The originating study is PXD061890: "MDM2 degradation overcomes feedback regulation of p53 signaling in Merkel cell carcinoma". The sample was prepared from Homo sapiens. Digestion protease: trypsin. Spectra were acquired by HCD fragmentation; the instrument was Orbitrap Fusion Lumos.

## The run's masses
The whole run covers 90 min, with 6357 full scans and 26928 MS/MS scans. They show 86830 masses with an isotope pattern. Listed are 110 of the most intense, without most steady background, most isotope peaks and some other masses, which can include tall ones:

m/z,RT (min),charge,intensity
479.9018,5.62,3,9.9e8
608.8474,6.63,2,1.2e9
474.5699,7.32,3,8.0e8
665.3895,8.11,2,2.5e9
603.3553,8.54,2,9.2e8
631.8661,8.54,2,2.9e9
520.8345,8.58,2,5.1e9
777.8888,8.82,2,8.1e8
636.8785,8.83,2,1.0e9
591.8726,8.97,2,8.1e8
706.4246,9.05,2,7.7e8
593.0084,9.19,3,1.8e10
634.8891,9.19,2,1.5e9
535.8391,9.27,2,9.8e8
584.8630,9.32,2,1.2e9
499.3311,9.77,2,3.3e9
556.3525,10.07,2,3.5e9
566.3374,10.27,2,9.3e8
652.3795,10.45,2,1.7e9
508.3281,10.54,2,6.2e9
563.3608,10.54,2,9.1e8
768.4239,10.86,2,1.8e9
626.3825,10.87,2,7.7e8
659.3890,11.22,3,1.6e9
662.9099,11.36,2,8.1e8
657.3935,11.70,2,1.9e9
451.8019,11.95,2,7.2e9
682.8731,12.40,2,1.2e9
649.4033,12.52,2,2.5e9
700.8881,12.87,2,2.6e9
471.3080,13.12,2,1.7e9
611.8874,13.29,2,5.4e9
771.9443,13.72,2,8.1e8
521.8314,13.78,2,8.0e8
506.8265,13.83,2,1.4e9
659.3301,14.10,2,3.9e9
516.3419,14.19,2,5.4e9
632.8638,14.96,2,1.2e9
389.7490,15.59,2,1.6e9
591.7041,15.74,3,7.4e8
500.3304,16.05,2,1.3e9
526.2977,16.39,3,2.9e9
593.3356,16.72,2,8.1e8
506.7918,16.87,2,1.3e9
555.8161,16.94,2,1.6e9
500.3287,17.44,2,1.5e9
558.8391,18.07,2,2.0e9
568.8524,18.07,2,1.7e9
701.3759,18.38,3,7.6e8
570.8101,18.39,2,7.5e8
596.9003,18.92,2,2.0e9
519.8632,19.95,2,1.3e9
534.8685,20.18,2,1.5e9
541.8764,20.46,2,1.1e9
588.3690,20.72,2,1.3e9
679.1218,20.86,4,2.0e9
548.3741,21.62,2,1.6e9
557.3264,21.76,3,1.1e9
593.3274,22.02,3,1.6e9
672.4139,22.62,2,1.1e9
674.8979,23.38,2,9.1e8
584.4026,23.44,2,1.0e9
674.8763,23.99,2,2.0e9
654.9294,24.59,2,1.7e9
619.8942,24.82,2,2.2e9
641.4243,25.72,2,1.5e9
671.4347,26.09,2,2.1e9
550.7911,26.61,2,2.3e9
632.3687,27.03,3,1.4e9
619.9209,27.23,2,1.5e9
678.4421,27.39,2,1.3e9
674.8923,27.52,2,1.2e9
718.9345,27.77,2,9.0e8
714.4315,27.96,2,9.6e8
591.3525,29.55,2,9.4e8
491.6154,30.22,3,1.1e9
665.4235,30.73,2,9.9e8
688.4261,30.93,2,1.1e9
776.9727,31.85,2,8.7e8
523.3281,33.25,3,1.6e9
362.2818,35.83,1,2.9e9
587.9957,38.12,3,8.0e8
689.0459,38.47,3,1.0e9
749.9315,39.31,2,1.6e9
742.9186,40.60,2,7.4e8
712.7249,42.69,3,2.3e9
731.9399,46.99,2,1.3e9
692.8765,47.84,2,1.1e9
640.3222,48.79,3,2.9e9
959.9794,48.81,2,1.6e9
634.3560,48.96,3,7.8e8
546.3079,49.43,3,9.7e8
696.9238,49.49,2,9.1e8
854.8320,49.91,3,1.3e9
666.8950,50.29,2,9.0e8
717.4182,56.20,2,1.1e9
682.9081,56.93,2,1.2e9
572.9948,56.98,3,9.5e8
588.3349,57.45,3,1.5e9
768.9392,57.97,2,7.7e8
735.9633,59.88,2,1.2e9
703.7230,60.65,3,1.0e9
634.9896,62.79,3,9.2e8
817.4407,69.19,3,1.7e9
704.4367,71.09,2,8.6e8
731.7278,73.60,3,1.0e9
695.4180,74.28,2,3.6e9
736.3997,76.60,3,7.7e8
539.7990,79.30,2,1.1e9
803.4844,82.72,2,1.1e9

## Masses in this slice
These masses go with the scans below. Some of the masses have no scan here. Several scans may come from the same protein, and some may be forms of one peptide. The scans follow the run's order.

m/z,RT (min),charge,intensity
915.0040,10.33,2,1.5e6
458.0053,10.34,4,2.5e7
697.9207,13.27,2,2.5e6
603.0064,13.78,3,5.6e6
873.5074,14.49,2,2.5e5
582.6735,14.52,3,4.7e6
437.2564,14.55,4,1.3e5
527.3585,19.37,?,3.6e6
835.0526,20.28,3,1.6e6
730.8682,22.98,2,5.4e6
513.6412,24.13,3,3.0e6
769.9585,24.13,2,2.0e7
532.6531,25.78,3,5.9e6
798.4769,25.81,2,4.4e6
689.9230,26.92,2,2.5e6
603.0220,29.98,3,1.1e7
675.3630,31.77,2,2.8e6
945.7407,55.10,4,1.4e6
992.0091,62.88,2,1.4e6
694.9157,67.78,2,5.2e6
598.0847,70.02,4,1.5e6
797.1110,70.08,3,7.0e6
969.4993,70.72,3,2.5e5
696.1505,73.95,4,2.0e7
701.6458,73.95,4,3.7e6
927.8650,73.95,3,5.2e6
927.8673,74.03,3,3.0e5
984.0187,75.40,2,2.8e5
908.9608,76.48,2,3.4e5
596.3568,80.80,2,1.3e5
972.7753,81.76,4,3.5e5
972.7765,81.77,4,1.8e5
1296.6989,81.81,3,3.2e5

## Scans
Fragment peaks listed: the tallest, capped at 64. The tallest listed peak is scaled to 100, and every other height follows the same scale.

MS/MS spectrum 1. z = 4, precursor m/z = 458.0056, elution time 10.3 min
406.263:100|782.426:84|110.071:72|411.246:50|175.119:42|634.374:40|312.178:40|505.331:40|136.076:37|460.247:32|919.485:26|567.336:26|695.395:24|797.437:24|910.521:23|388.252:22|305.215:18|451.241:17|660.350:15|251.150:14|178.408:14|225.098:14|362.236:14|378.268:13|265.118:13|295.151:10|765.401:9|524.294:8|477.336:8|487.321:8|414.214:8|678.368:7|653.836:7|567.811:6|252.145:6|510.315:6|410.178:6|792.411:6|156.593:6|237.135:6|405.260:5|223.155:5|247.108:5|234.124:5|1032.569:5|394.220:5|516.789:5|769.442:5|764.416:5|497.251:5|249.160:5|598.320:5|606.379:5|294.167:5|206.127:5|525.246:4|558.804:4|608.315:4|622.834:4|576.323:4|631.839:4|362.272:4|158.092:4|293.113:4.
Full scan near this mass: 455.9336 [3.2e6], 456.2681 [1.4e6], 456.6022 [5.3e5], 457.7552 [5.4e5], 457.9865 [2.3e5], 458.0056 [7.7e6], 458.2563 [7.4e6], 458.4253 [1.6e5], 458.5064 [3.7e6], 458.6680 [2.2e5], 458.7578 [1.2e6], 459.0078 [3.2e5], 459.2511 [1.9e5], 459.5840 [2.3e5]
Assignments: 175.119 (y1) | 312.178 (y2) | 156.593 (y2 2+) | 411.246 (y3) | 206.127 (y3 2+) | 510.315 (y4) | 567.336 (y5) | 695.395 (y6) | 782.426 (y7) | 919.485 (y8) | 460.247 (y8 2+) | 1032.569 (y9) | 516.789 (y9 2+) | 598.320 (y10 2+) | 406.263 (b1) | 505.331 (b2) | 634.374 (b3) | 797.437 (b4) | 910.521 (b5) | 524.294 (b6 2+) | 567.811 (b7 2+) | 631.839 (b8 2+) | 660.350 (b9 2+) | 158.092 (y1-NH3) | 294.167 (y2-H2O) | 295.151 (y2-NH3) | 394.220 (y3-NH3) | 678.368 (y6-NH3) | 764.416 (y7-H2O) | 765.401 (y7-NH3) | 451.241 (y8-H2O 2+) | 653.836 (y11-H2O 2+) | 487.321 (b2-H2O) | 558.804 (b7-H2O 2+) | 622.834 (b8-H2O 2+) | 378.268 (a1) | 477.336 (a2) | 606.379 (a3) | 769.442 (a4) | 223.155 (internal LH-CO) | 225.098 (internal HS) | 237.135 (internal VH) | 251.150 (internal LH) | 265.118 (internal EY-CO) | 293.113 (internal EY) | 410.178 (internal HSQG) | 414.214 (internal YLH) | 110.071 (Imm-H) | 136.076 (Imm-Y) | 305.215 (tag ion)
Call: [+304.2071]-TVEYLHSQGVVHR, 0.99
Source protein: Ribosomal protein S6 kinase alpha-1 (RPS6KA1, Q15418)

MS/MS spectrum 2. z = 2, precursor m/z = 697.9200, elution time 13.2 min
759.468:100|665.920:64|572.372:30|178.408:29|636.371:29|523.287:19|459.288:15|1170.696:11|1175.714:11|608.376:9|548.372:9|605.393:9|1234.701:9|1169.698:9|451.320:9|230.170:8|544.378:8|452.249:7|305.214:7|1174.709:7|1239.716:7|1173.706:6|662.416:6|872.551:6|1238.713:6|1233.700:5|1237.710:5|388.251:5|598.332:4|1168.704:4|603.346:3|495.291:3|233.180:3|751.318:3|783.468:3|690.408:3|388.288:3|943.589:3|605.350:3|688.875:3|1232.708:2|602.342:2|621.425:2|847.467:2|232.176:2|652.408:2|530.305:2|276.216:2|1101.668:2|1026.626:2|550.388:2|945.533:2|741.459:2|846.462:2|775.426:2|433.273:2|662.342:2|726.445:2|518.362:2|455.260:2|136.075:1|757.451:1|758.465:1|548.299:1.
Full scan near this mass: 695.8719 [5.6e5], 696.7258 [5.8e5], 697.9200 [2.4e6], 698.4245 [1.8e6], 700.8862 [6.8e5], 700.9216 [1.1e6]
Assignments: 451.320 (y1) | 548.372 (y2) | 605.393 (y3) | 662.416 (y4) | 759.468 (y5) | 872.551 (y6) | 943.589 (y7) | 452.249 (b1) | 523.287 (b2) | 636.371 (b3) | 847.467 (b6) | 459.288 (b2-CH4SO) | 572.372 (b3-CH4SO) | 726.445 (b5-CH4SO) | 783.468 (b6-CH4SO) | 495.291 (a2) | 608.376 (a3) | 665.920 (precursor-CH4SO 2+) | 305.214 (tag ion)
Call: [+304.2071]-M[+15.9949]AIPGGPK[+304.2071], 0.99
Source protein: Pre-mRNA-processing-splicing factor 8 (PRPF8, Q6P2Q9)

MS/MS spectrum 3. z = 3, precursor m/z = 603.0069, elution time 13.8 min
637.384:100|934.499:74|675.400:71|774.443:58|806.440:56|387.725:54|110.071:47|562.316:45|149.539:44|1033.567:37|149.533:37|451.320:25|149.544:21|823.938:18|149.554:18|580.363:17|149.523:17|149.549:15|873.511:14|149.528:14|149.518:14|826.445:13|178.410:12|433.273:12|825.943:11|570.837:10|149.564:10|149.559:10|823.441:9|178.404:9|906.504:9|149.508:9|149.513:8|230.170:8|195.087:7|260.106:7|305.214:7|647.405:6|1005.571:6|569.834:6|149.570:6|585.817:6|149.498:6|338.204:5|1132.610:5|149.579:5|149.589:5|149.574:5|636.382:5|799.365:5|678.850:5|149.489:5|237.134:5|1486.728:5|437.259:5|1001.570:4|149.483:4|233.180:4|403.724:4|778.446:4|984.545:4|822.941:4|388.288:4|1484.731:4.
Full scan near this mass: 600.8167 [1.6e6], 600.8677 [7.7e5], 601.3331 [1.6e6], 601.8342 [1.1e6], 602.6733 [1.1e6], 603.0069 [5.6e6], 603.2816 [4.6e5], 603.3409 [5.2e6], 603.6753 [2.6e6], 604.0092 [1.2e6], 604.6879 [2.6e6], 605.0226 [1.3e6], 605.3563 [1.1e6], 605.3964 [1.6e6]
Assignments: 451.320 (y1) | 580.363 (y2) | 637.384 (y3) | 774.443 (y4) | 387.725 (y4 2+) | 873.511 (y5) | 437.259 (y5 2+) | 1001.570 (y6) | 1132.610 (y7) | 433.273 (b1) | 562.316 (b2) | 675.400 (b3) | 806.440 (b4) | 934.499 (b5) | 1033.567 (b6) | 585.817 (b7 2+) | 678.850 (b9 2+) | 984.545 (y6-NH3) | 647.405 (a3) | 778.446 (a4) | 906.504 (a5) | 1005.571 (a6) | 195.087 (internal HG) | 237.134 (internal VH) | 260.106 (internal MQ) | 110.071 (Imm-H) | 305.214 (tag ion)
Call: [+304.2071]-QELMQVHGEK[+304.2071], 0.99
Source protein: Golgin subfamily A member 3 (GOLGA3, Q08378)

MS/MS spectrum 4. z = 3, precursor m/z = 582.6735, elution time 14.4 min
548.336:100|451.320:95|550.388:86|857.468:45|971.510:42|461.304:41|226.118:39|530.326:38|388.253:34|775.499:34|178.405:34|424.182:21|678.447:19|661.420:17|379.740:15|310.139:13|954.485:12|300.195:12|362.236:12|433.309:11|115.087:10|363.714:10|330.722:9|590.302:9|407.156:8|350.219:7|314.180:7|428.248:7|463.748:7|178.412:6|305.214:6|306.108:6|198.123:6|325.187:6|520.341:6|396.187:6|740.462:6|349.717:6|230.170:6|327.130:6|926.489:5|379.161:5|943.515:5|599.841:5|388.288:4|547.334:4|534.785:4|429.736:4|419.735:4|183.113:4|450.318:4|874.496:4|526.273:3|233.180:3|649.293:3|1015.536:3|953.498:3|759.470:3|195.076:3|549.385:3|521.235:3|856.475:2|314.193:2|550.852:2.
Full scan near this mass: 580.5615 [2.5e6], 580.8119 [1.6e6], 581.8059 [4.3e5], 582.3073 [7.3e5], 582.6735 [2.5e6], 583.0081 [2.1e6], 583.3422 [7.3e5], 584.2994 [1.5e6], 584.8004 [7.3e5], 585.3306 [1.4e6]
Assignments: 451.320 (y1) | 550.388 (y2) | 678.447 (y3) | 775.499 (y4) | 388.253 (y4 2+) | 599.841 (y8 2+) | 362.236 (b1) | 461.304 (b2) | 548.336 (b3) | 857.468 (b6) | 971.510 (b7) | 661.420 (y3-NH3) | 379.740 (y4-NH3 2+) | 530.326 (b3-H2O) | 953.498 (b7-H2O) | 954.485 (b7-NH3) | 433.309 (a2) | 520.341 (a3) | 943.515 (a7) | 198.123 (internal PQ-CO) | 226.118 (internal PQ) | 310.139 (internal PPD) | 325.187 (internal PQV) | 327.130 (internal PDN) | 424.182 (internal PPDN) | 521.235 (internal PPDNP) | 649.293 (internal PPDNPQ) | 305.214 (tag ion)
Call: [+304.2071]-GVSPPDNPQVK[+304.2071], 0.99
Source protein: Pre-mRNA-processing-splicing factor 8 (PRPF8, Q6P2Q9)

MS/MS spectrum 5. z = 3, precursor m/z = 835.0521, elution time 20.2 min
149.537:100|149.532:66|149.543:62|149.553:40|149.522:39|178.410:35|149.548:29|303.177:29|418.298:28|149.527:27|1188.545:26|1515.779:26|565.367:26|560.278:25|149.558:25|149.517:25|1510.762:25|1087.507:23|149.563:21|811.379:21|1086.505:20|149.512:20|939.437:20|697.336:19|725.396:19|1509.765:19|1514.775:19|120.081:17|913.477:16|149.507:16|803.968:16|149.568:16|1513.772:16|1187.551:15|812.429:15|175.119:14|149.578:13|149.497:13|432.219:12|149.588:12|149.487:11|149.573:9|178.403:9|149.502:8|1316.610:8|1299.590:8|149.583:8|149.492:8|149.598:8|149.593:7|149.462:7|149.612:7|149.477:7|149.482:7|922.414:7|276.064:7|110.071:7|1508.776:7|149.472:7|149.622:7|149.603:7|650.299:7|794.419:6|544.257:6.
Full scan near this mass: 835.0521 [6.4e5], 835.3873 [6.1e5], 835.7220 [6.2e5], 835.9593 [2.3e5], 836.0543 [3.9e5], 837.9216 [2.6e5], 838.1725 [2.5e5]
Assignments: 175.119 (y1) | 303.177 (y2) | 432.219 (y3) | 560.278 (y4) | 697.336 (y5) | 811.379 (y6) | 939.437 (y7) | 1086.505 (y8) | 1187.551 (y9) | 418.298 (b1) | 565.367 (b2) | 725.396 (b3) | 812.429 (b4) | 913.477 (b5) | 922.414 (y7-NH3) | 794.419 (b4-H2O) | 110.071 (Imm-H) | 120.081 (Imm-F) | 1087.507 (y8 13C)
Call: [+304.2071]-LFC[+57.0215]STC[+57.0215]DQTFQNHQEQR, 0.99
Source protein: tRNA endonuclease ANKZF1 (ANKZF1, Q9H8Y5)

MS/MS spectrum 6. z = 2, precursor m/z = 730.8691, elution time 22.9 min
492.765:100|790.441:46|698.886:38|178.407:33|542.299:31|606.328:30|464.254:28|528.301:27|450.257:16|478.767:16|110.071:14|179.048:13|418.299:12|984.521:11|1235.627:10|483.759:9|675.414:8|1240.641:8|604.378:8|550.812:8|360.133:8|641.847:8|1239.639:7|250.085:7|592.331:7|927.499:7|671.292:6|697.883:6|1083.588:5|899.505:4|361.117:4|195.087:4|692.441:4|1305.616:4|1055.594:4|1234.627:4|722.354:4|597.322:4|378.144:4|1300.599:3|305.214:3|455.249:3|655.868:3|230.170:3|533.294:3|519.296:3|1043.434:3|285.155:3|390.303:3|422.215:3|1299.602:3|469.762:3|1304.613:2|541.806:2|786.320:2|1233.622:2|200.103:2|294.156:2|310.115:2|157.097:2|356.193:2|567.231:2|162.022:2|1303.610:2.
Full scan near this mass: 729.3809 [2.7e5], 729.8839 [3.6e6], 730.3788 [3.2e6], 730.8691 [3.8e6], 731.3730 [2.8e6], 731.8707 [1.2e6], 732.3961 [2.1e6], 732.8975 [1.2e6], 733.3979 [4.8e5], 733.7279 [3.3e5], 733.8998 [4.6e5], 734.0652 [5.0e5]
Assignments: 179.048 (y1) | 250.085 (y2) | 378.144 (y3) | 671.292 (y6) | 786.320 (y7) | 1043.434 (y9) | 418.299 (b1) | 604.378 (b2) | 675.414 (b3) | 790.441 (b4) | 927.499 (b5) | 464.254 (b5 2+) | 984.521 (b6) | 492.765 (b6 2+) | 1083.588 (b7) | 542.299 (b7 2+) | 606.328 (b8 2+) | 641.847 (b9 2+) | 360.133 (y3-H2O) | 361.117 (y3-NH3) | 455.249 (b5-H2O 2+) | 483.759 (b6-H2O 2+) | 533.294 (b7-H2O 2+) | 597.322 (b8-H2O 2+) | 390.303 (a1) | 899.505 (a5) | 1055.594 (a7) | 722.354 (precursor-NH3 2+) | 157.097 (internal GV) | 195.087 (internal HG) | 200.103 (internal QA) | 285.155 (internal GVQ) | 294.156 (internal HGV) | 310.115 (internal DHG) | 356.193 (internal GVQA) | 422.215 (internal HGVQ) | 110.071 (Imm-H) | 305.214 (tag ion)
Call: [+304.2071]-LWADHGVQAC[+57.0215], 0.99
Source protein: Guanine nucleotide-binding protein G(i) subunit alpha-2 (GNAI2, P04899)

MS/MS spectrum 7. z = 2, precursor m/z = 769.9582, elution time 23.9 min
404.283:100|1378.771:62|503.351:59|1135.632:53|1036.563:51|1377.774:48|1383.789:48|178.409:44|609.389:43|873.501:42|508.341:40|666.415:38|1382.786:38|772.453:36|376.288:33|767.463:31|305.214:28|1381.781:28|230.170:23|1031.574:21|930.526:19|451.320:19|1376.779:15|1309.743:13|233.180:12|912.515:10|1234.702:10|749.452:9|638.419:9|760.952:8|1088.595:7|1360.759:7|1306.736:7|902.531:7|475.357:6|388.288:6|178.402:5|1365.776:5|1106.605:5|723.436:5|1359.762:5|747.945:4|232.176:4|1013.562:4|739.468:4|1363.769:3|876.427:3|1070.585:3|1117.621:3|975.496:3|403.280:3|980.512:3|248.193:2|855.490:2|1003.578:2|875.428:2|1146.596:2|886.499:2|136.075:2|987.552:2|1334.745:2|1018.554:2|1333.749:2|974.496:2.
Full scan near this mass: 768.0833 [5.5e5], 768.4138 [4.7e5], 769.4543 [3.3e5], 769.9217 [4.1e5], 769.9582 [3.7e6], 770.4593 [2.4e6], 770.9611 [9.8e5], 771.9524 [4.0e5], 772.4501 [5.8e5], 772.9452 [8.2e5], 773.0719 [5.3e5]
Assignments: 451.320 (y1) | 508.341 (y2) | 609.389 (y3) | 772.453 (y4) | 873.501 (y5) | 1036.563 (y6) | 1135.632 (y7) | 404.283 (b1) | 503.351 (b2) | 666.415 (b3) | 767.463 (b4) | 930.526 (b5) | 1031.574 (b6) | 1088.595 (b7) | 855.490 (y5-H2O) | 1018.554 (y6-H2O) | 1117.621 (y7-H2O) | 749.452 (b4-H2O) | 912.515 (b5-H2O) | 1013.562 (b6-H2O) | 1070.585 (b7-H2O) | 376.288 (a1) | 475.357 (a2) | 638.419 (a3) | 739.468 (a4) | 902.531 (a5) | 1003.578 (a6) | 760.952 (precursor-H2O 2+) | 136.075 (Imm-Y) | 305.214 (tag ion)
Call: [+304.2071]-VVYTYTGK[+304.2071], 0.99
Source protein: Cleavage and polyadenylation specificity factor subunit 6 (CPSF6, Q16630)

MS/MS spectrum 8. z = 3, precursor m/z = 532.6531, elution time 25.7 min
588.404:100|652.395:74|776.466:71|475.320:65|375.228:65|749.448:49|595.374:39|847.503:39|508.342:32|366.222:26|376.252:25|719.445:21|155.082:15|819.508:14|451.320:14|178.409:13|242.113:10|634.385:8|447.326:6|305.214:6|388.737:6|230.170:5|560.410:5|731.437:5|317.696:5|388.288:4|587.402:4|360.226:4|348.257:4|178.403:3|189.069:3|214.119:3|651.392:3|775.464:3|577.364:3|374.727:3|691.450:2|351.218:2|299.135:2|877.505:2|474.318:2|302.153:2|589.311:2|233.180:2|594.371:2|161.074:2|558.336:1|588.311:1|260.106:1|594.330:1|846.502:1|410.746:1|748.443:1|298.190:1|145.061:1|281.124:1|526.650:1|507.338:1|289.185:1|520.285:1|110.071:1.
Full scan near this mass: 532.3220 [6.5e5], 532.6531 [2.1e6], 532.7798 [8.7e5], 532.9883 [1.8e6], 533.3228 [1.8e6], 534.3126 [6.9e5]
Assignments: 451.320 (y1) | 508.342 (y2) | 595.374 (y3) | 298.190 (y3 2+) | 652.395 (y4) | 749.448 (y5) | 375.228 (y5 2+) | 410.746 (y6 2+) | 877.505 (y7) | 376.252 (b1) | 475.320 (b2) | 588.404 (b3) | 719.445 (b4) | 776.466 (b5) | 847.503 (b6) | 577.364 (y3-H2O) | 289.185 (y3-H2O 2+) | 634.385 (y4-H2O) | 317.696 (y4-H2O 2+) | 731.437 (y5-H2O) | 366.222 (y5-H2O 2+) | 348.257 (a1) | 447.326 (a2) | 560.410 (a3) | 691.450 (a4) | 819.508 (a6) | 526.650 (precursor-H2O 3+) | 145.061 (internal GS) | 155.082 (internal PG) | 161.074 (internal MG-CO) | 189.069 (internal MG) | 242.113 (internal PGS) | 260.106 (internal MGA) | 299.135 (internal PGSG) | 302.153 (internal IMG) | 305.214 (tag ion)
Call: [+304.2071]-AVIMGAPGSGK[+304.2071], 0.99
Source protein: GTP:AMP phosphotransferase AK3, mitochondrial (AK3, Q9UIJ7)

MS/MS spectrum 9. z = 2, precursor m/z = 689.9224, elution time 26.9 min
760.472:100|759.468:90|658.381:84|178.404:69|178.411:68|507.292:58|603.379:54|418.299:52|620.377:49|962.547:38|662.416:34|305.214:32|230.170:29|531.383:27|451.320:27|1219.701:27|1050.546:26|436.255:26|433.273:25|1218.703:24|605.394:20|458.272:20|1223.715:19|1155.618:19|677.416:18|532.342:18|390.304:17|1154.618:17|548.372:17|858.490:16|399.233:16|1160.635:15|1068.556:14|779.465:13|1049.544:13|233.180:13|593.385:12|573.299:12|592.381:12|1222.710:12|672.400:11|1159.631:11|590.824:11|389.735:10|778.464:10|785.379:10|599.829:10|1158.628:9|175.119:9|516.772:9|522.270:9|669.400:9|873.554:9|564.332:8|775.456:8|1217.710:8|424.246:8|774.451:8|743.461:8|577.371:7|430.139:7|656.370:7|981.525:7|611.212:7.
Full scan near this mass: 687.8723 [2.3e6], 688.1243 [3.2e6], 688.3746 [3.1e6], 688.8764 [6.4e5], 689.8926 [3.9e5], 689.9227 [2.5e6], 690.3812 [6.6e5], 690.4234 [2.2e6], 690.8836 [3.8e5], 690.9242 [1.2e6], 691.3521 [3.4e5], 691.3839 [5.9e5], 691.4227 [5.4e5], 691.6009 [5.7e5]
Compared with scan 2, this peptide measures about 16.00 Da lighter. Shared peaks include that scan's y1, y2, y3, y4 and y5. Shifted by that mass: scan 2's b1 to 436.255, b2 to 507.292, b3 to 620.377.
Assignments: 451.320 (y1) | 548.372 (y2) | 605.394 (y3) | 662.416 (y4) | 759.468 (y5) | 436.255 (b1) | 507.292 (b2) | 620.377 (b3) | 774.451 (b5) | 592.381 (a3) | 305.214 (tag ion)
Call: [+304.2071]-MAIPGGPK[+304.2071], 0.99
Source protein: Pre-mRNA-processing-splicing factor 8 (PRPF8, Q6P2Q9)

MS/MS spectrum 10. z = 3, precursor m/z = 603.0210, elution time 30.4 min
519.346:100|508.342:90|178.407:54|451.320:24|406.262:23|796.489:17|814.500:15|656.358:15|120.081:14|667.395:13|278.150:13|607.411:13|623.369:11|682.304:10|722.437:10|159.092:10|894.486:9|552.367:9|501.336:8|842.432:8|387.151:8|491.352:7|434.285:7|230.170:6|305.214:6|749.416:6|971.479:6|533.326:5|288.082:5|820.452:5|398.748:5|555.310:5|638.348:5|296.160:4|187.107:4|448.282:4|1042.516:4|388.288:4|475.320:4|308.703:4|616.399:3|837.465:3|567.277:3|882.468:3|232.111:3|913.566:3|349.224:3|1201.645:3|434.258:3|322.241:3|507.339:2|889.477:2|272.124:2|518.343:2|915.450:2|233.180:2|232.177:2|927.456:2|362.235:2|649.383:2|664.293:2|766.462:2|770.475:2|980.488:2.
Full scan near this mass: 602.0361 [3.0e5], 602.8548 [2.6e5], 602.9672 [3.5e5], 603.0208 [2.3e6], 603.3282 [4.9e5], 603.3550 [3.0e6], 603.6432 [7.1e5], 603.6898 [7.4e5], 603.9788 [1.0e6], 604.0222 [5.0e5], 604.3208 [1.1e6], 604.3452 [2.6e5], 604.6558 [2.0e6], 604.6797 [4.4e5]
Assignments: 451.320 (y1) | 508.342 (y2) | 607.411 (y3) | 722.437 (y4) | 837.465 (y5) | 894.486 (y6) | 406.262 (b1) | 519.346 (b2) | 616.399 (b3) | 814.500 (b5) | 913.566 (b6) | 501.336 (b2-H2O) | 796.489 (b5-H2O) | 491.352 (a2) | 272.124 (internal VGD) | 278.150 (internal PPT-H2O) | 288.082 (internal GDD) | 296.160 (internal PPT) | 387.151 (internal VGDD) | 567.277 (internal PPTVGD) | 305.214 (tag ion)
Call: [+304.2071]-TLPPTVGDDVGK[+304.2071], 0.99
Source protein: Cleavage and polyadenylation specificity factor subunit 6 (CPSF6, Q16630)

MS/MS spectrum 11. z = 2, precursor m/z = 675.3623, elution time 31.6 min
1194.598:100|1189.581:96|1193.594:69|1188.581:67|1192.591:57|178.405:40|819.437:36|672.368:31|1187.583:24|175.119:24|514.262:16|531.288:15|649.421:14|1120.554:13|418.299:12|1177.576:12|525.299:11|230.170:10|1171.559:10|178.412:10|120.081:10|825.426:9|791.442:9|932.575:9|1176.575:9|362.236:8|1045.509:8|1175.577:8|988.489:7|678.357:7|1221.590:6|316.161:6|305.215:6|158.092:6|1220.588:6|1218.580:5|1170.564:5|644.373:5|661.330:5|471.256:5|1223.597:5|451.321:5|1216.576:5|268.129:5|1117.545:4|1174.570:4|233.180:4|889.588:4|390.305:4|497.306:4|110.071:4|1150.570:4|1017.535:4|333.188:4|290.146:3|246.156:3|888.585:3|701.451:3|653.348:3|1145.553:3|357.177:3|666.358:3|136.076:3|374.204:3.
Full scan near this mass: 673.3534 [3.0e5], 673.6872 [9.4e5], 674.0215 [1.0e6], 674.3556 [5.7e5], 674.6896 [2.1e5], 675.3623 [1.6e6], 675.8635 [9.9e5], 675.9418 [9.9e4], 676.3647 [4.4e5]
Assignments: 175.119 (y1) | 246.156 (y2) | 333.188 (y3) | 531.288 (y5) | 678.357 (y6) | 825.426 (y7) | 988.489 (y8) | 362.236 (b1) | 525.299 (b2) | 672.368 (b3) | 819.437 (b4) | 1017.535 (b6) | 158.092 (y1-NH3) | 316.161 (y3-NH3) | 514.262 (y5-NH3) | 661.330 (y6-NH3) | 497.306 (a2) | 644.373 (a3) | 791.442 (a4) | 666.358 (precursor-H2O 2+) | 357.177 (internal PTSA) | 120.081 (Imm-F) | 136.076 (Imm-Y) | 305.215 (tag ion)
Call: [+304.2071]-GYFFPTSAR, 0.99
Source protein: 7-dehydrocholesterol reductase (DHCR7, Q9UBM7)

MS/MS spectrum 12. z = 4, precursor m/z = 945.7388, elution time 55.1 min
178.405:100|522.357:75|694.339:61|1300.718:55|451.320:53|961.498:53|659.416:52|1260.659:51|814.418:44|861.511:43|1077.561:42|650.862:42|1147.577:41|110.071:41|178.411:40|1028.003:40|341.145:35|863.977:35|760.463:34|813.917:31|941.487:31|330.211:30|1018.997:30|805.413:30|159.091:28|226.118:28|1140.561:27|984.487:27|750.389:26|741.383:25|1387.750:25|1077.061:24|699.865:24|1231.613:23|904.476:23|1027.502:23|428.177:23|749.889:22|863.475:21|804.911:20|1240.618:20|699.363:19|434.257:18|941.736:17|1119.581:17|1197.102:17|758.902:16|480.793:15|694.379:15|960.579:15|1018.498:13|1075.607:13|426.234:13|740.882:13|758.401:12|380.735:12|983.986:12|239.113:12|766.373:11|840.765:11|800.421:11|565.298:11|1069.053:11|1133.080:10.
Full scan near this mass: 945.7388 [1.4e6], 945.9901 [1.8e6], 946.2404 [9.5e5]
Assignments: 451.320 (y1) | 522.357 (y2) | 659.416 (y3) | 330.211 (y3 2+) | 760.463 (y4) | 380.735 (y4 2+) | 861.511 (y5) | 960.579 (y6) | 480.793 (y6 2+) | 1075.607 (y7) | 1300.718 (y9) | 650.862 (y9 2+) | 1387.750 (y10) | 694.379 (y10 2+) | 863.475 (y13 2+) | 1077.061 (y17 2+) | 434.257 (b1) | 565.298 (b2) | 694.339 (b3) | 904.476 (b5) | 961.498 (b6) | 1147.577 (b7) | 1260.659 (b8) | 699.363 (b9 2+) | 749.889 (b10 2+) | 813.917 (b11 2+) | 983.986 (b14 2+) | 1027.502 (b15 2+) | 740.882 (b10-H2O 2+) | 804.911 (b11-H2O 2+) | 1018.498 (b15-H2O 2+) | 1018.997 (b15-NH3 2+) | 1231.613 (b19-NH3 2+) | 1119.581 (a7) | 226.118 (internal QP) | 239.113 (internal HT) | 341.145 (internal PNE) | 426.234 (internal SPQL) | 428.177 (internal PNES) | 110.071 (Imm-H) | 159.091 (Imm-W) | 699.865 (b9 2+ 13C) | 741.383 (b10-H2O 2+ 13C) | 750.389 (b10 2+ 13C) | 805.413 (b11-H2O 2+ 13C) | 814.418 (b11 2+ 13C) | 863.977 (y13 2+ 13C) | 984.487 (b14 2+ 13C) | 1028.003 (b15 2+ 13C) | 1077.561 (y17 2+ 13C)
Call: [+304.2071]-EMEPLGWIHTQPNESPQLSPQDVTTHAK[+304.2071] via the M+1 peak, 0.75; else [+304.2071]-EMEPLGWIHTQPN[+0.9840]ESPQLSPQDVTTHAK[+304.2071], 0.10
The 1 Da shift has two readings: isotope or deamidation.
Source protein: Pre-mRNA-processing-splicing factor 8 (PRPF8, Q6P2Q9)

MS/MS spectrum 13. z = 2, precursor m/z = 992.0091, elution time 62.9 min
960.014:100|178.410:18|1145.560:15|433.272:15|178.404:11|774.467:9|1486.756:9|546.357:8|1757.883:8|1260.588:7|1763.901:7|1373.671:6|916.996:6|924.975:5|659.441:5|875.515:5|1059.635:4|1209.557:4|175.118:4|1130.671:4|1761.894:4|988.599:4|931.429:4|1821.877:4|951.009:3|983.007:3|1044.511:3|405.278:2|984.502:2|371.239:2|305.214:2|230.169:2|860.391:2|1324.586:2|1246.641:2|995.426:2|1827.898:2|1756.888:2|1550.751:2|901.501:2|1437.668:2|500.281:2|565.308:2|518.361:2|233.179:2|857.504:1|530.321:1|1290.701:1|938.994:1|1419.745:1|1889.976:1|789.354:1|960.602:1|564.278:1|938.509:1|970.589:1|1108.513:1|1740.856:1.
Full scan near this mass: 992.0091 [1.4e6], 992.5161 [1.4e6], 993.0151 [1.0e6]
Assignments: 175.118 (y1) | 564.278 (y4) | 995.426 (y8) | 1108.513 (y9) | 1209.557 (y10) | 1324.586 (y11) | 1437.668 (y12) | 1550.751 (y13) | 433.272 (b1) | 546.357 (b2) | 659.441 (b3) | 774.467 (b4) | 875.515 (b5) | 988.599 (b6) | 1059.635 (b7) | 1130.671 (b8) | 1290.701 (b9) | 1419.745 (b10) | 371.239 (y3-CH4SO) | 500.281 (y4-CH4SO) | 789.354 (y6-CH4SO) | 860.391 (y7-CH4SO) | 931.429 (y8-CH4SO) | 1044.511 (y9-CH4SO) | 1145.560 (y10-CH4SO) | 1260.588 (y11-CH4SO) | 1373.671 (y12-CH4SO) | 1486.756 (y13-CH4SO) | 857.504 (b5-H2O) | 970.589 (b6-H2O) | 405.278 (a1) | 518.361 (a2) | 960.602 (a6) | 960.014 (precursor-CH4SO 2+) | 983.007 (precursor-H2O 2+) | 305.214 (tag ion)
Call: [+304.2071]-QLLDTIAAC[+57.0215]EEM[+15.9949]LR, 0.90
Source protein: Uncharacterized protein C1orf122 (C1orf122, Q6ZSJ8)

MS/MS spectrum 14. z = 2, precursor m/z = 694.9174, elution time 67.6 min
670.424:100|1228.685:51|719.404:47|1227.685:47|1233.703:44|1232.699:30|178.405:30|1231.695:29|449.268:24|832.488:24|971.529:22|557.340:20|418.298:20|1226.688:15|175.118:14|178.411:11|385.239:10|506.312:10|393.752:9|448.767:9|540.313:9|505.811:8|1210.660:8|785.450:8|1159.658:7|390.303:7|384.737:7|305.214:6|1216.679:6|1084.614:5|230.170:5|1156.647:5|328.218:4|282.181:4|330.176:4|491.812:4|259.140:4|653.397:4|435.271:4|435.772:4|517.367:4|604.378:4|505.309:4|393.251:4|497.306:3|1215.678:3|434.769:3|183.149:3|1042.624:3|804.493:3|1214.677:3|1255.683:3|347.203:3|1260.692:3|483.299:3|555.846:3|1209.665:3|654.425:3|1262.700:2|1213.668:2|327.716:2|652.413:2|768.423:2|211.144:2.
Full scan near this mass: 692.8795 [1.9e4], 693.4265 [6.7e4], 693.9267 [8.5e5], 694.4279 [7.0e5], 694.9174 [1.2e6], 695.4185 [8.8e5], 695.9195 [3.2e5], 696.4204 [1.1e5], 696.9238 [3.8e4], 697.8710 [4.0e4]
Assignments: 175.118 (y1) | 347.203 (y3) | 557.340 (y5) | 670.424 (y6) | 785.450 (y7) | 971.529 (y8) | 418.298 (b1) | 604.378 (b2) | 719.404 (b3) | 832.488 (b4) | 1042.624 (b6) | 259.140 (y2-NH3) | 330.176 (y3-NH3) | 540.313 (y5-NH3) | 652.413 (y6-H2O) | 653.397 (y6-NH3) | 768.423 (y7-NH3) | 390.303 (a1) | 804.493 (a4) | 282.181 (internal PLA) | 305.214 (tag ion)
Call: [+304.2071]-LWDIPLATR, 0.99
Source protein: tRNA endonuclease ANKZF1 (ANKZF1, Q9H8Y5)

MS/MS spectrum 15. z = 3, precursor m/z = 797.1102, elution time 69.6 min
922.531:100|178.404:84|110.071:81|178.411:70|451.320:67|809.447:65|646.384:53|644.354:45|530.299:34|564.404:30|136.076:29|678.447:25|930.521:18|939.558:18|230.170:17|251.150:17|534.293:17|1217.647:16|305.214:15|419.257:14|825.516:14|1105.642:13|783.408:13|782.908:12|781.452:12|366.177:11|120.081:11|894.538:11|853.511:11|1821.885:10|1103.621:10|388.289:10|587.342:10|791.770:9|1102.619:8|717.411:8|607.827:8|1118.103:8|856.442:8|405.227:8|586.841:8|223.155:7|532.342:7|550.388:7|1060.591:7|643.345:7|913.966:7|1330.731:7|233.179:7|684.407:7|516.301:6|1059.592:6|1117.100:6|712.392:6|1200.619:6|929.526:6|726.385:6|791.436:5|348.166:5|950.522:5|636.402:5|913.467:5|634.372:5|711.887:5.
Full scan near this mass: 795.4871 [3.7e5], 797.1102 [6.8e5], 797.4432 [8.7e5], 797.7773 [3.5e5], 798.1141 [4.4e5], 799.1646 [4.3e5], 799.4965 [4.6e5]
Assignments: 451.320 (y1) | 564.404 (y2) | 678.447 (y3) | 825.516 (y4) | 939.558 (y5) | 1102.619 (y6) | 1217.647 (y7) | 1330.731 (y8) | 419.257 (b1) | 532.342 (b2) | 646.384 (b3) | 809.447 (b4) | 922.531 (b5) | 1059.592 (b6) | 530.299 (b6 2+) | 586.841 (b7 2+) | 644.354 (b8 2+) | 782.908 (b10 2+) | 856.442 (b11 2+) | 913.467 (b12 2+) | 1200.619 (y7-NH3) | 781.452 (a4) | 894.538 (a5) | 791.436 (precursor-NH3 3+) | 223.155 (internal LH-CO) | 251.150 (internal LH) | 366.177 (internal HLD) | 110.071 (Imm-H) | 120.081 (Imm-F) | 136.076 (Imm-Y) | 305.214 (tag ion) | 587.342 (b7 2+ 13C) | 783.408 (b10 2+ 13C) | 791.770 (precursor-NH3 3+ 13C) | 913.966 (b12 2+ 13C) | 1060.591 (b6 13C) | 1103.621 (y6 13C)
Call: [+304.2071]-NLNYLHLDYNFNLK[+304.2071], 0.99
Source protein: Pre-mRNA-processing-splicing factor 8 (PRPF8, Q6P2Q9)

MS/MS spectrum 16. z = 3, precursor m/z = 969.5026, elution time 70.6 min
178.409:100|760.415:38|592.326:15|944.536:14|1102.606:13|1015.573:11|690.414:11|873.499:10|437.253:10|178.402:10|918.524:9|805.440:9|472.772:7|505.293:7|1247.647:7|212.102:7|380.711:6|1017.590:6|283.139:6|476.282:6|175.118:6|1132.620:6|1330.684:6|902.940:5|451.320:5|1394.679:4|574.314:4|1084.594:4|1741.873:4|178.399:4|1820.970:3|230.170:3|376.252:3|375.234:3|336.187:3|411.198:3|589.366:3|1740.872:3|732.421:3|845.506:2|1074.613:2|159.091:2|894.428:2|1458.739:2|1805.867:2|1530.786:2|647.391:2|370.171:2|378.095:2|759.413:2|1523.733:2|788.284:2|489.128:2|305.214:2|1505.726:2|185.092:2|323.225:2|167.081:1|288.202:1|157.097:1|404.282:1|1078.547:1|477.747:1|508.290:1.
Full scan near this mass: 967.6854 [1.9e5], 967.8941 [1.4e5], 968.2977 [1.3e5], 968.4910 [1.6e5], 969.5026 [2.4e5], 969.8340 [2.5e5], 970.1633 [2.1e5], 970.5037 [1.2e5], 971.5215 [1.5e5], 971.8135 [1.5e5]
Assignments: 175.118 (y1) | 288.202 (y2) | 375.234 (y3) | 476.282 (y4) | 589.366 (y5) | 690.414 (y6) | 805.440 (y7) | 918.524 (y8) | 1017.590 (y9) | 1132.620 (y10) | 1247.647 (y11) | 1394.679 (y12) | 902.940 (y16 2+) | 376.252 (b1) | 505.293 (b2) | 592.326 (b3) | 760.415 (b5) | 873.499 (b6) | 944.536 (b7) | 1015.573 (b8) | 1102.606 (b9) | 1330.684 (y12-CH4SO) | 1458.739 (y13-CH4SO) | 1505.726 (y13-NH3) | 1740.872 (y16-CH4SO) | 894.428 (y16-NH3 2+) | 574.314 (b3-H2O) | 1084.594 (b9-H2O) | 732.421 (a5) | 845.506 (a6) | 1074.613 (a9) | 157.097 (internal SP-CO) | 167.081 (internal SP-H2O) | 185.092 (internal SP) | 212.102 (internal PN) | 283.139 (internal PNA) | 370.171 (internal ASPN) | 378.095 (internal M[+15.9949]DD) | 411.198 (internal PNAQ) | 305.214 (tag ion) | 1741.873 (y16-CH4SO 13C)
Call: [+304.2071]-AESPALAASPNAQM[+15.9949]DDVIDTLTSLR, 0.90
Source protein: Retrotransposon Gag-like protein 6 (RTL6, Q6ICC9)

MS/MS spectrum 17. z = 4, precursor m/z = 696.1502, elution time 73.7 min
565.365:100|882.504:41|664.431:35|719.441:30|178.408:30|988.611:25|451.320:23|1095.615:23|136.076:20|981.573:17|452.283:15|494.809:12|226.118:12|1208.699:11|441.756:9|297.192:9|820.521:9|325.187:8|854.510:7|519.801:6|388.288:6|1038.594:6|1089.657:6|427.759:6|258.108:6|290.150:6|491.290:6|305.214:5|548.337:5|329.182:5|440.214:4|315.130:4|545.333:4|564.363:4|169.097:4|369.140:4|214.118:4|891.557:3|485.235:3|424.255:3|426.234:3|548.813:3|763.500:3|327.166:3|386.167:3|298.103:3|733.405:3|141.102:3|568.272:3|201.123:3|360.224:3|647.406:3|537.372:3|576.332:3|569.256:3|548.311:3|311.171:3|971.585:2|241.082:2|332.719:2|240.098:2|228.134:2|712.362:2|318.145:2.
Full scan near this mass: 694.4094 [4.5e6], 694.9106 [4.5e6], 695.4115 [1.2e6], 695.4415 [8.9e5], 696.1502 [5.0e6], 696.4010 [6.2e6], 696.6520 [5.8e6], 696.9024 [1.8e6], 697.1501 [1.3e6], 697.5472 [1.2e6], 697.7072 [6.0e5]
Assignments: 451.320 (y1) | 664.431 (y3) | 332.719 (y3 2+) | 763.500 (y4) | 820.521 (y5) | 891.557 (y6) | 988.611 (y7) | 494.809 (y7 2+) | 1089.657 (y8) | 545.333 (y8 2+) | 452.283 (b1) | 565.365 (b2) | 719.441 (b4) | 882.504 (b5) | 981.573 (b6) | 1038.594 (b7) | 1095.615 (b8) | 1208.699 (b9) | 548.337 (y2-NH3) | 647.406 (y3-NH3) | 971.585 (y7-NH3) | 537.372 (a2) | 854.510 (a5) | 141.102 (internal PA-CO) | 169.097 (internal PA) | 201.123 (internal VT) | 214.118 (internal VN) | 226.118 (internal PAG) | 228.134 (internal GGI) | 240.098 (internal QE-H2O) | 258.108 (internal QE) | 315.130 (internal QEG) | 318.145 (internal PGY) | 325.187 (internal PAGV) | 327.166 (internal TPAG) | 329.182 (internal GAVT) | 386.167 (internal QEGA) | 424.255 (internal PAGVV) | 136.076 (Imm-Y) | 305.214 (tag ion)
Call: [+304.2071]-FLPGYVGGIQEGAVTPAGVVNK[+304.2071], 0.99
Source protein: 7-dehydrocholesterol reductase (DHCR7, Q9UBM7)

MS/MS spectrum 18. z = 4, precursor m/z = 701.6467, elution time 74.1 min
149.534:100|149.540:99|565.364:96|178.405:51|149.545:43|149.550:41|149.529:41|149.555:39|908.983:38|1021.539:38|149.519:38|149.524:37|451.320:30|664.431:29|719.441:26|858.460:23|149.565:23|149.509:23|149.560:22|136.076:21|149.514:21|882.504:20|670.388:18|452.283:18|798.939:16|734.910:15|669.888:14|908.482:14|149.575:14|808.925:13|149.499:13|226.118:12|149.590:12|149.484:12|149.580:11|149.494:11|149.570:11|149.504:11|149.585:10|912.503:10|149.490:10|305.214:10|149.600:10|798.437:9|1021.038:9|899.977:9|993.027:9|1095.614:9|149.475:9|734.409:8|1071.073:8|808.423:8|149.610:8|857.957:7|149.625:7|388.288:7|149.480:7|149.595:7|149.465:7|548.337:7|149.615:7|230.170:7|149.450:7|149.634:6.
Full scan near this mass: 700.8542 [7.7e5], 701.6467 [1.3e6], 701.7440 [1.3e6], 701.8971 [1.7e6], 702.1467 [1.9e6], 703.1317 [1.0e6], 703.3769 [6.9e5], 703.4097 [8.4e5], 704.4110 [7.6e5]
Assignments: 451.320 (y1) | 664.431 (y3) | 734.409 (y12 2+) | 798.437 (y13 2+) | 452.283 (b1) | 565.364 (b2) | 719.441 (b4) | 882.504 (b5) | 1095.614 (b8) | 548.337 (y2-NH3) | 226.118 (internal PAG) | 136.076 (Imm-Y) | 305.214 (tag ion) | 798.939 (y13 2+ 13C)
Call: [+304.2071]-FLPGYVGGIQEGAVTPAGVVNK[+304.2071] + a sodium ion in place of a proton (+21.982 Da) (site open), 0.40
Source protein: 7-dehydrocholesterol reductase (DHCR7, Q9UBM7), if the peptide is right

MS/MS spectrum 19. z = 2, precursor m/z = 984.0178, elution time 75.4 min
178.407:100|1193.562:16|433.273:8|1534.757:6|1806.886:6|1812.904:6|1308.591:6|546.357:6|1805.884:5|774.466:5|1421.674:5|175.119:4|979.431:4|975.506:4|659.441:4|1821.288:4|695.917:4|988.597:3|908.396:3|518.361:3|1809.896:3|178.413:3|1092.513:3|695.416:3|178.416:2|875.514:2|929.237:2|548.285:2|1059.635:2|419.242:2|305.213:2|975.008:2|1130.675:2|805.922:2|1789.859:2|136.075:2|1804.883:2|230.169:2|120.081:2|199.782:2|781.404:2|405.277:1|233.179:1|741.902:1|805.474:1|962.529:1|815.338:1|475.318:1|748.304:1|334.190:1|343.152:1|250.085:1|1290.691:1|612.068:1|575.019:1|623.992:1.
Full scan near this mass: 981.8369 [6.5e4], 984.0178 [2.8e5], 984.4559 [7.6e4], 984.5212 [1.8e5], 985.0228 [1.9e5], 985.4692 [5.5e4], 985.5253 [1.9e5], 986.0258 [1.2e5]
Compared with scan 13, this peptide measures about 15.98 Da lighter. Shared peaks include scan 13's b3, b4, b5, b6, b7, b8, b9 and y1. Moved by the same mass: scan 13's y4 to 548.285, y8 to 979.431, y9 to 1092.513, y10 to 1193.562, y11 to 1308.591.
Assignments: 175.119 (y1) | 419.242 (y3) | 548.285 (y4) | 908.396 (y7) | 979.431 (y8) | 1092.513 (y9) | 1193.562 (y10) | 1308.591 (y11) | 1421.674 (y12) | 1534.757 (y13) | 433.273 (b1) | 546.357 (b2) | 659.441 (b3) | 774.466 (b4) | 875.514 (b5) | 988.597 (b6) | 1059.635 (b7) | 1130.675 (b8) | 1290.691 (b9) | 405.277 (a1) | 518.361 (a2) | 975.008 (precursor-H2O 2+) | 975.506 (precursor-NH3 2+) | 305.213 (tag ion)
Call: [+304.2071]-QLLDTIAAC[+57.0215]EEMLR, 0.99
Source protein: Uncharacterized protein C1orf122 (C1orf122, Q6ZSJ8)

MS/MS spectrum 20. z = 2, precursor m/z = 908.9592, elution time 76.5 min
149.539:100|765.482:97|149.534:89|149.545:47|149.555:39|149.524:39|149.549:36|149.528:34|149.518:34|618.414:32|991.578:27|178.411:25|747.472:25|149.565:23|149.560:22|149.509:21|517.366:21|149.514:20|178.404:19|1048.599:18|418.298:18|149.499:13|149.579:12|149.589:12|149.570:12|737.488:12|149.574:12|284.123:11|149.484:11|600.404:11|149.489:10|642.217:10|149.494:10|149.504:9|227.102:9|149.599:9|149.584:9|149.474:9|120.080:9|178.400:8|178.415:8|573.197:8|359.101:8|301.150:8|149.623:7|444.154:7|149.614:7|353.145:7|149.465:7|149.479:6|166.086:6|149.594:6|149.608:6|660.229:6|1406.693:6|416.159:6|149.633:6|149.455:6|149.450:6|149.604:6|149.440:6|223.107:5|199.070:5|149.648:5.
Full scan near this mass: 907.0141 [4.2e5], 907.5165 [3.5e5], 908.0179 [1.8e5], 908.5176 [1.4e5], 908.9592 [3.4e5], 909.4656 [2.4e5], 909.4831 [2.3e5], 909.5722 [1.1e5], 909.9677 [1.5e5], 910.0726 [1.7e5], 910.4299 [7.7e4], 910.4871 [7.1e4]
Assignments: 166.086 (y1) | 223.107 (y2) | 418.298 (b1) | 517.366 (b2) | 618.414 (b3) | 765.482 (b4) | 991.578 (b6) | 1048.599 (b7) | 600.404 (b3-H2O) | 747.472 (b4-H2O) | 1406.693 (b10-H2O) | 737.488 (a4) | 284.123 (internal PEG) | 444.154 (internal PEGC[+57.0215]) | 573.197 (internal PEGC[+57.0215]E) | 660.229 (internal PEGC[+57.0215]ES) | 120.080 (Imm-F)
Call: [+304.2071]-LVTFPEGC[+57.0215]ESVAGF, 0.99
Source protein: Peptide deformylase, mitochondrial (PDF, Q9HBH1)

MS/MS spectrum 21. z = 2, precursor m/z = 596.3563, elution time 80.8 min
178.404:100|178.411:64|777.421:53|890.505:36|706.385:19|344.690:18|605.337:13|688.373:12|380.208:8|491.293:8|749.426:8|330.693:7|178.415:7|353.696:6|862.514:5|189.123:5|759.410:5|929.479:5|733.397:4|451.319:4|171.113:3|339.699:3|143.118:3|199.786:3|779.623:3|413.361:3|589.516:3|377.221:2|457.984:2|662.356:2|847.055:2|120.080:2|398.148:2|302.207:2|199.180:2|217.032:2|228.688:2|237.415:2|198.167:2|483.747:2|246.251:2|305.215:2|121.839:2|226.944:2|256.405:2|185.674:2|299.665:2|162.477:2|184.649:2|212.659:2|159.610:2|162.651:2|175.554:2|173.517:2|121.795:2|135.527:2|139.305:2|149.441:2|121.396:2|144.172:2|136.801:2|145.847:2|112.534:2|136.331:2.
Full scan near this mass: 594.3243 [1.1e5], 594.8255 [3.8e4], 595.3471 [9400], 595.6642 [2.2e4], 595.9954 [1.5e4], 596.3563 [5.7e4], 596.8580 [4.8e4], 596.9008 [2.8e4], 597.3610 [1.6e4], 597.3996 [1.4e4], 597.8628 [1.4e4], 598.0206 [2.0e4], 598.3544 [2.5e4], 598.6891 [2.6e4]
Assignments: 189.123 (y2) | 302.207 (y3) | 491.293 (b1) | 605.337 (b2) | 706.385 (b3) | 777.421 (b4) | 890.505 (b5) | 171.113 (y2-H2O) | 688.373 (b3-H2O) | 759.410 (b4-H2O) | 749.426 (a4) | 862.514 (a5) | 305.215 (tag ion)
Call: [+304.2071]-WNTALIGL, 0.99
Source protein: Pre-mRNA-processing-splicing factor 8 (PRPF8, Q6P2Q9)

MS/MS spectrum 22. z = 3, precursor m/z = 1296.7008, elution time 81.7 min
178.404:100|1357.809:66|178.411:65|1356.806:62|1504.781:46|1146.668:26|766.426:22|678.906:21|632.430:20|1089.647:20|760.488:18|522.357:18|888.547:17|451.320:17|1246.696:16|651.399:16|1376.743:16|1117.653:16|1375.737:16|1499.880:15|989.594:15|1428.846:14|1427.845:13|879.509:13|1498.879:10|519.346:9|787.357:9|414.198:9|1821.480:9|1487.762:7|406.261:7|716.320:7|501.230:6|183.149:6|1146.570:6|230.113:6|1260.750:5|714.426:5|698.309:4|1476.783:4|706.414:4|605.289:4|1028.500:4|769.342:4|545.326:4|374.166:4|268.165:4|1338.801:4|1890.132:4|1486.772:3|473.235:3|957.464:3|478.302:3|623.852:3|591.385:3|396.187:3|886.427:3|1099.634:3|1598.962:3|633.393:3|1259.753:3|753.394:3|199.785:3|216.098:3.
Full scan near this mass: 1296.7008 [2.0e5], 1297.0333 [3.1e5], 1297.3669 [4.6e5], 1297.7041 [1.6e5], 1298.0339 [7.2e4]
Assignments: 451.320 (y1) | 522.357 (y2) | 651.399 (y3) | 766.426 (y4) | 879.509 (y5) | 1089.647 (y7) | 545.326 (y7 2+) | 1146.668 (y8) | 1259.753 (y9) | 1356.806 (y10) | 678.906 (y10 2+) | 1427.845 (y11) | 714.426 (y11 2+) | 1498.879 (y12) | 406.261 (b1) | 519.346 (b2) | 632.430 (b3) | 760.488 (b4) | 888.547 (b5) | 989.594 (b6) | 1117.653 (b7) | 1246.696 (b8) | 1375.737 (b9) | 1504.781 (b10) | 633.393 (y3-H2O) | 1338.801 (y10-H2O) | 1099.634 (b7-H2O) | 1486.772 (b10-H2O) | 1487.762 (b10-NH3) | 1476.783 (a10) | 216.098 (internal QS) | 230.113 (internal QT) | 268.165 (internal PLG) | 374.166 (internal SSQA) | 414.198 (internal PSTQ) | 478.302 (internal PLGPL) | 501.230 (internal PSTQS) | 591.385 (internal PLGPLL) | 1357.809 (y10 13C) | 1376.743 (b9 13C) | 1428.846 (y11 13C) | 1499.880 (y12 13C)
Call: [+304.2071]-TLLQQTQEEEPSTQSSQAVAAPLGPLLDEAK[+304.2071], 0.99
Source protein: tRNA endonuclease ANKZF1 (ANKZF1, Q9H8Y5)

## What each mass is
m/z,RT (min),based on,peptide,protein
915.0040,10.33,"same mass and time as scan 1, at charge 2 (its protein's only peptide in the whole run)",[+304.2071]-TVEYLHSQGVVHR,RPS6KA1 (rests on one peptide)
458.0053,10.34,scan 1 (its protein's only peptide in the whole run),[+304.2071]-TVEYLHSQGVVHR,RPS6KA1 (rests on one peptide)
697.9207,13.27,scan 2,[+304.2071]-M[+15.9949]AIPGGPK[+304.2071],PRPF8
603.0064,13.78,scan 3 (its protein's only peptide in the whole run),[+304.2071]-QELMQVHGEK[+304.2071],GOLGA3 (rests on one peptide)
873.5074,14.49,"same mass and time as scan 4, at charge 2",[+304.2071]-GVSPPDNPQVK[+304.2071],PRPF8
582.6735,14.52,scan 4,[+304.2071]-GVSPPDNPQVK[+304.2071],PRPF8
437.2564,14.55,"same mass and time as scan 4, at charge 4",[+304.2071]-GVSPPDNPQVK[+304.2071],PRPF8
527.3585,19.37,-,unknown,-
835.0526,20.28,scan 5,[+304.2071]-LFC[+57.0215]STC[+57.0215]DQTFQNHQEQR,ANKZF1
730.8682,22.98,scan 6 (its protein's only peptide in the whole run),[+304.2071]-LWADHGVQAC[+57.0215],GNAI2 (rests on one peptide)
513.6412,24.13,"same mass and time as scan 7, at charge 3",[+304.2071]-VVYTYTGK[+304.2071],CPSF6
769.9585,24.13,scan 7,[+304.2071]-VVYTYTGK[+304.2071],CPSF6
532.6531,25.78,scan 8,[+304.2071]-AVIMGAPGSGK[+304.2071],AK3
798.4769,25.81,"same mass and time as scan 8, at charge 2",[+304.2071]-AVIMGAPGSGK[+304.2071],AK3
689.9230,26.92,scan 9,[+304.2071]-MAIPGGPK[+304.2071],PRPF8
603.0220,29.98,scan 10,[+304.2071]-TLPPTVGDDVGK[+304.2071],CPSF6
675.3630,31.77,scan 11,[+304.2071]-GYFFPTSAR,DHCR7
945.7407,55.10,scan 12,[+304.2071]-EMEPLGWIHTQPNESPQLSPQDVTTHAK[+304.2071] via the M+1 peak (uncertain),PRPF8
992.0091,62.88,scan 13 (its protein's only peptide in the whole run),[+304.2071]-QLLDTIAAC[+57.0215]EEM[+15.9949]LR,C1orf122 (rests on one peptide)
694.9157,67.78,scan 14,[+304.2071]-LWDIPLATR,ANKZF1
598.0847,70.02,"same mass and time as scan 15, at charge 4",[+304.2071]-NLNYLHLDYNFNLK[+304.2071],PRPF8
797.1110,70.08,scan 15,[+304.2071]-NLNYLHLDYNFNLK[+304.2071],PRPF8
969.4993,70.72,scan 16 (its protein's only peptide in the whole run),[+304.2071]-AESPALAASPNAQM[+15.9949]DDVIDTLTSLR,RTL6 (rests on one peptide)
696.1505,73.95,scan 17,[+304.2071]-FLPGYVGGIQEGAVTPAGVVNK[+304.2071],DHCR7
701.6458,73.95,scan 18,"[+304.2071]-FLPGYVGGIQEGAVTPAGVVNK[+304.2071], carrying a sodium ion in place of a proton (+21.982 Da) at an undetermined site (only a guess)","DHCR7, if the peptide is right"
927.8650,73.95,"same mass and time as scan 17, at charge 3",[+304.2071]-FLPGYVGGIQEGAVTPAGVVNK[+304.2071],DHCR7
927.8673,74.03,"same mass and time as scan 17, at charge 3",[+304.2071]-FLPGYVGGIQEGAVTPAGVVNK[+304.2071],DHCR7
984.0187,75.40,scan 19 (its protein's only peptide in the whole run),[+304.2071]-QLLDTIAAC[+57.0215]EEMLR,C1orf122 (rests on one peptide)
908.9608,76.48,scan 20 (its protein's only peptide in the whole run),[+304.2071]-LVTFPEGC[+57.0215]ESVAGF,PDF (rests on one peptide)
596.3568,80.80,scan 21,[+304.2071]-WNTALIGL,PRPF8
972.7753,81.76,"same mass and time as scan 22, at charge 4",[+304.2071]-TLLQQTQEEEPSTQSSQAVAAPLGPLLDEAK[+304.2071],ANKZF1
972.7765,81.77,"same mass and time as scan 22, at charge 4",[+304.2071]-TLLQQTQEEEPSTQSSQAVAAPLGPLLDEAK[+304.2071],ANKZF1
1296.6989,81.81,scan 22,[+304.2071]-TLLQQTQEEEPSTQSSQAVAAPLGPLLDEAK[+304.2071],ANKZF1

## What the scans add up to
- Scans 2, 4, 9, 12, 15 and 21: 5 peptides of Pre-mRNA-processing-splicing factor 8 (PRPF8, Q6P2Q9). These scans cover residues 271-278, 512-525, 1263-1270, 2130-2140 and 2171-2198 of its 2335 residues.
- Scans 5, 14 and 22: 3 peptides of tRNA endonuclease ANKZF1 (ANKZF1, Q9H8Y5). These scans cover residues 72-88, 321-329 and 457-487 of its 726 residues.
- Scans 7 and 10: 2 peptides of Cleavage and polyadenylation specificity factor subunit 6 (CPSF6, Q16630). These scans cover residues 55-66 and 72-79 of its 551 residues.
- Scans 11 and 17: 2 peptides of 7-dehydrocholesterol reductase (DHCR7, Q9UBM7). These scans cover residues 121-142 and 199-207 of its 475 residues. Scan 18 may belong here too.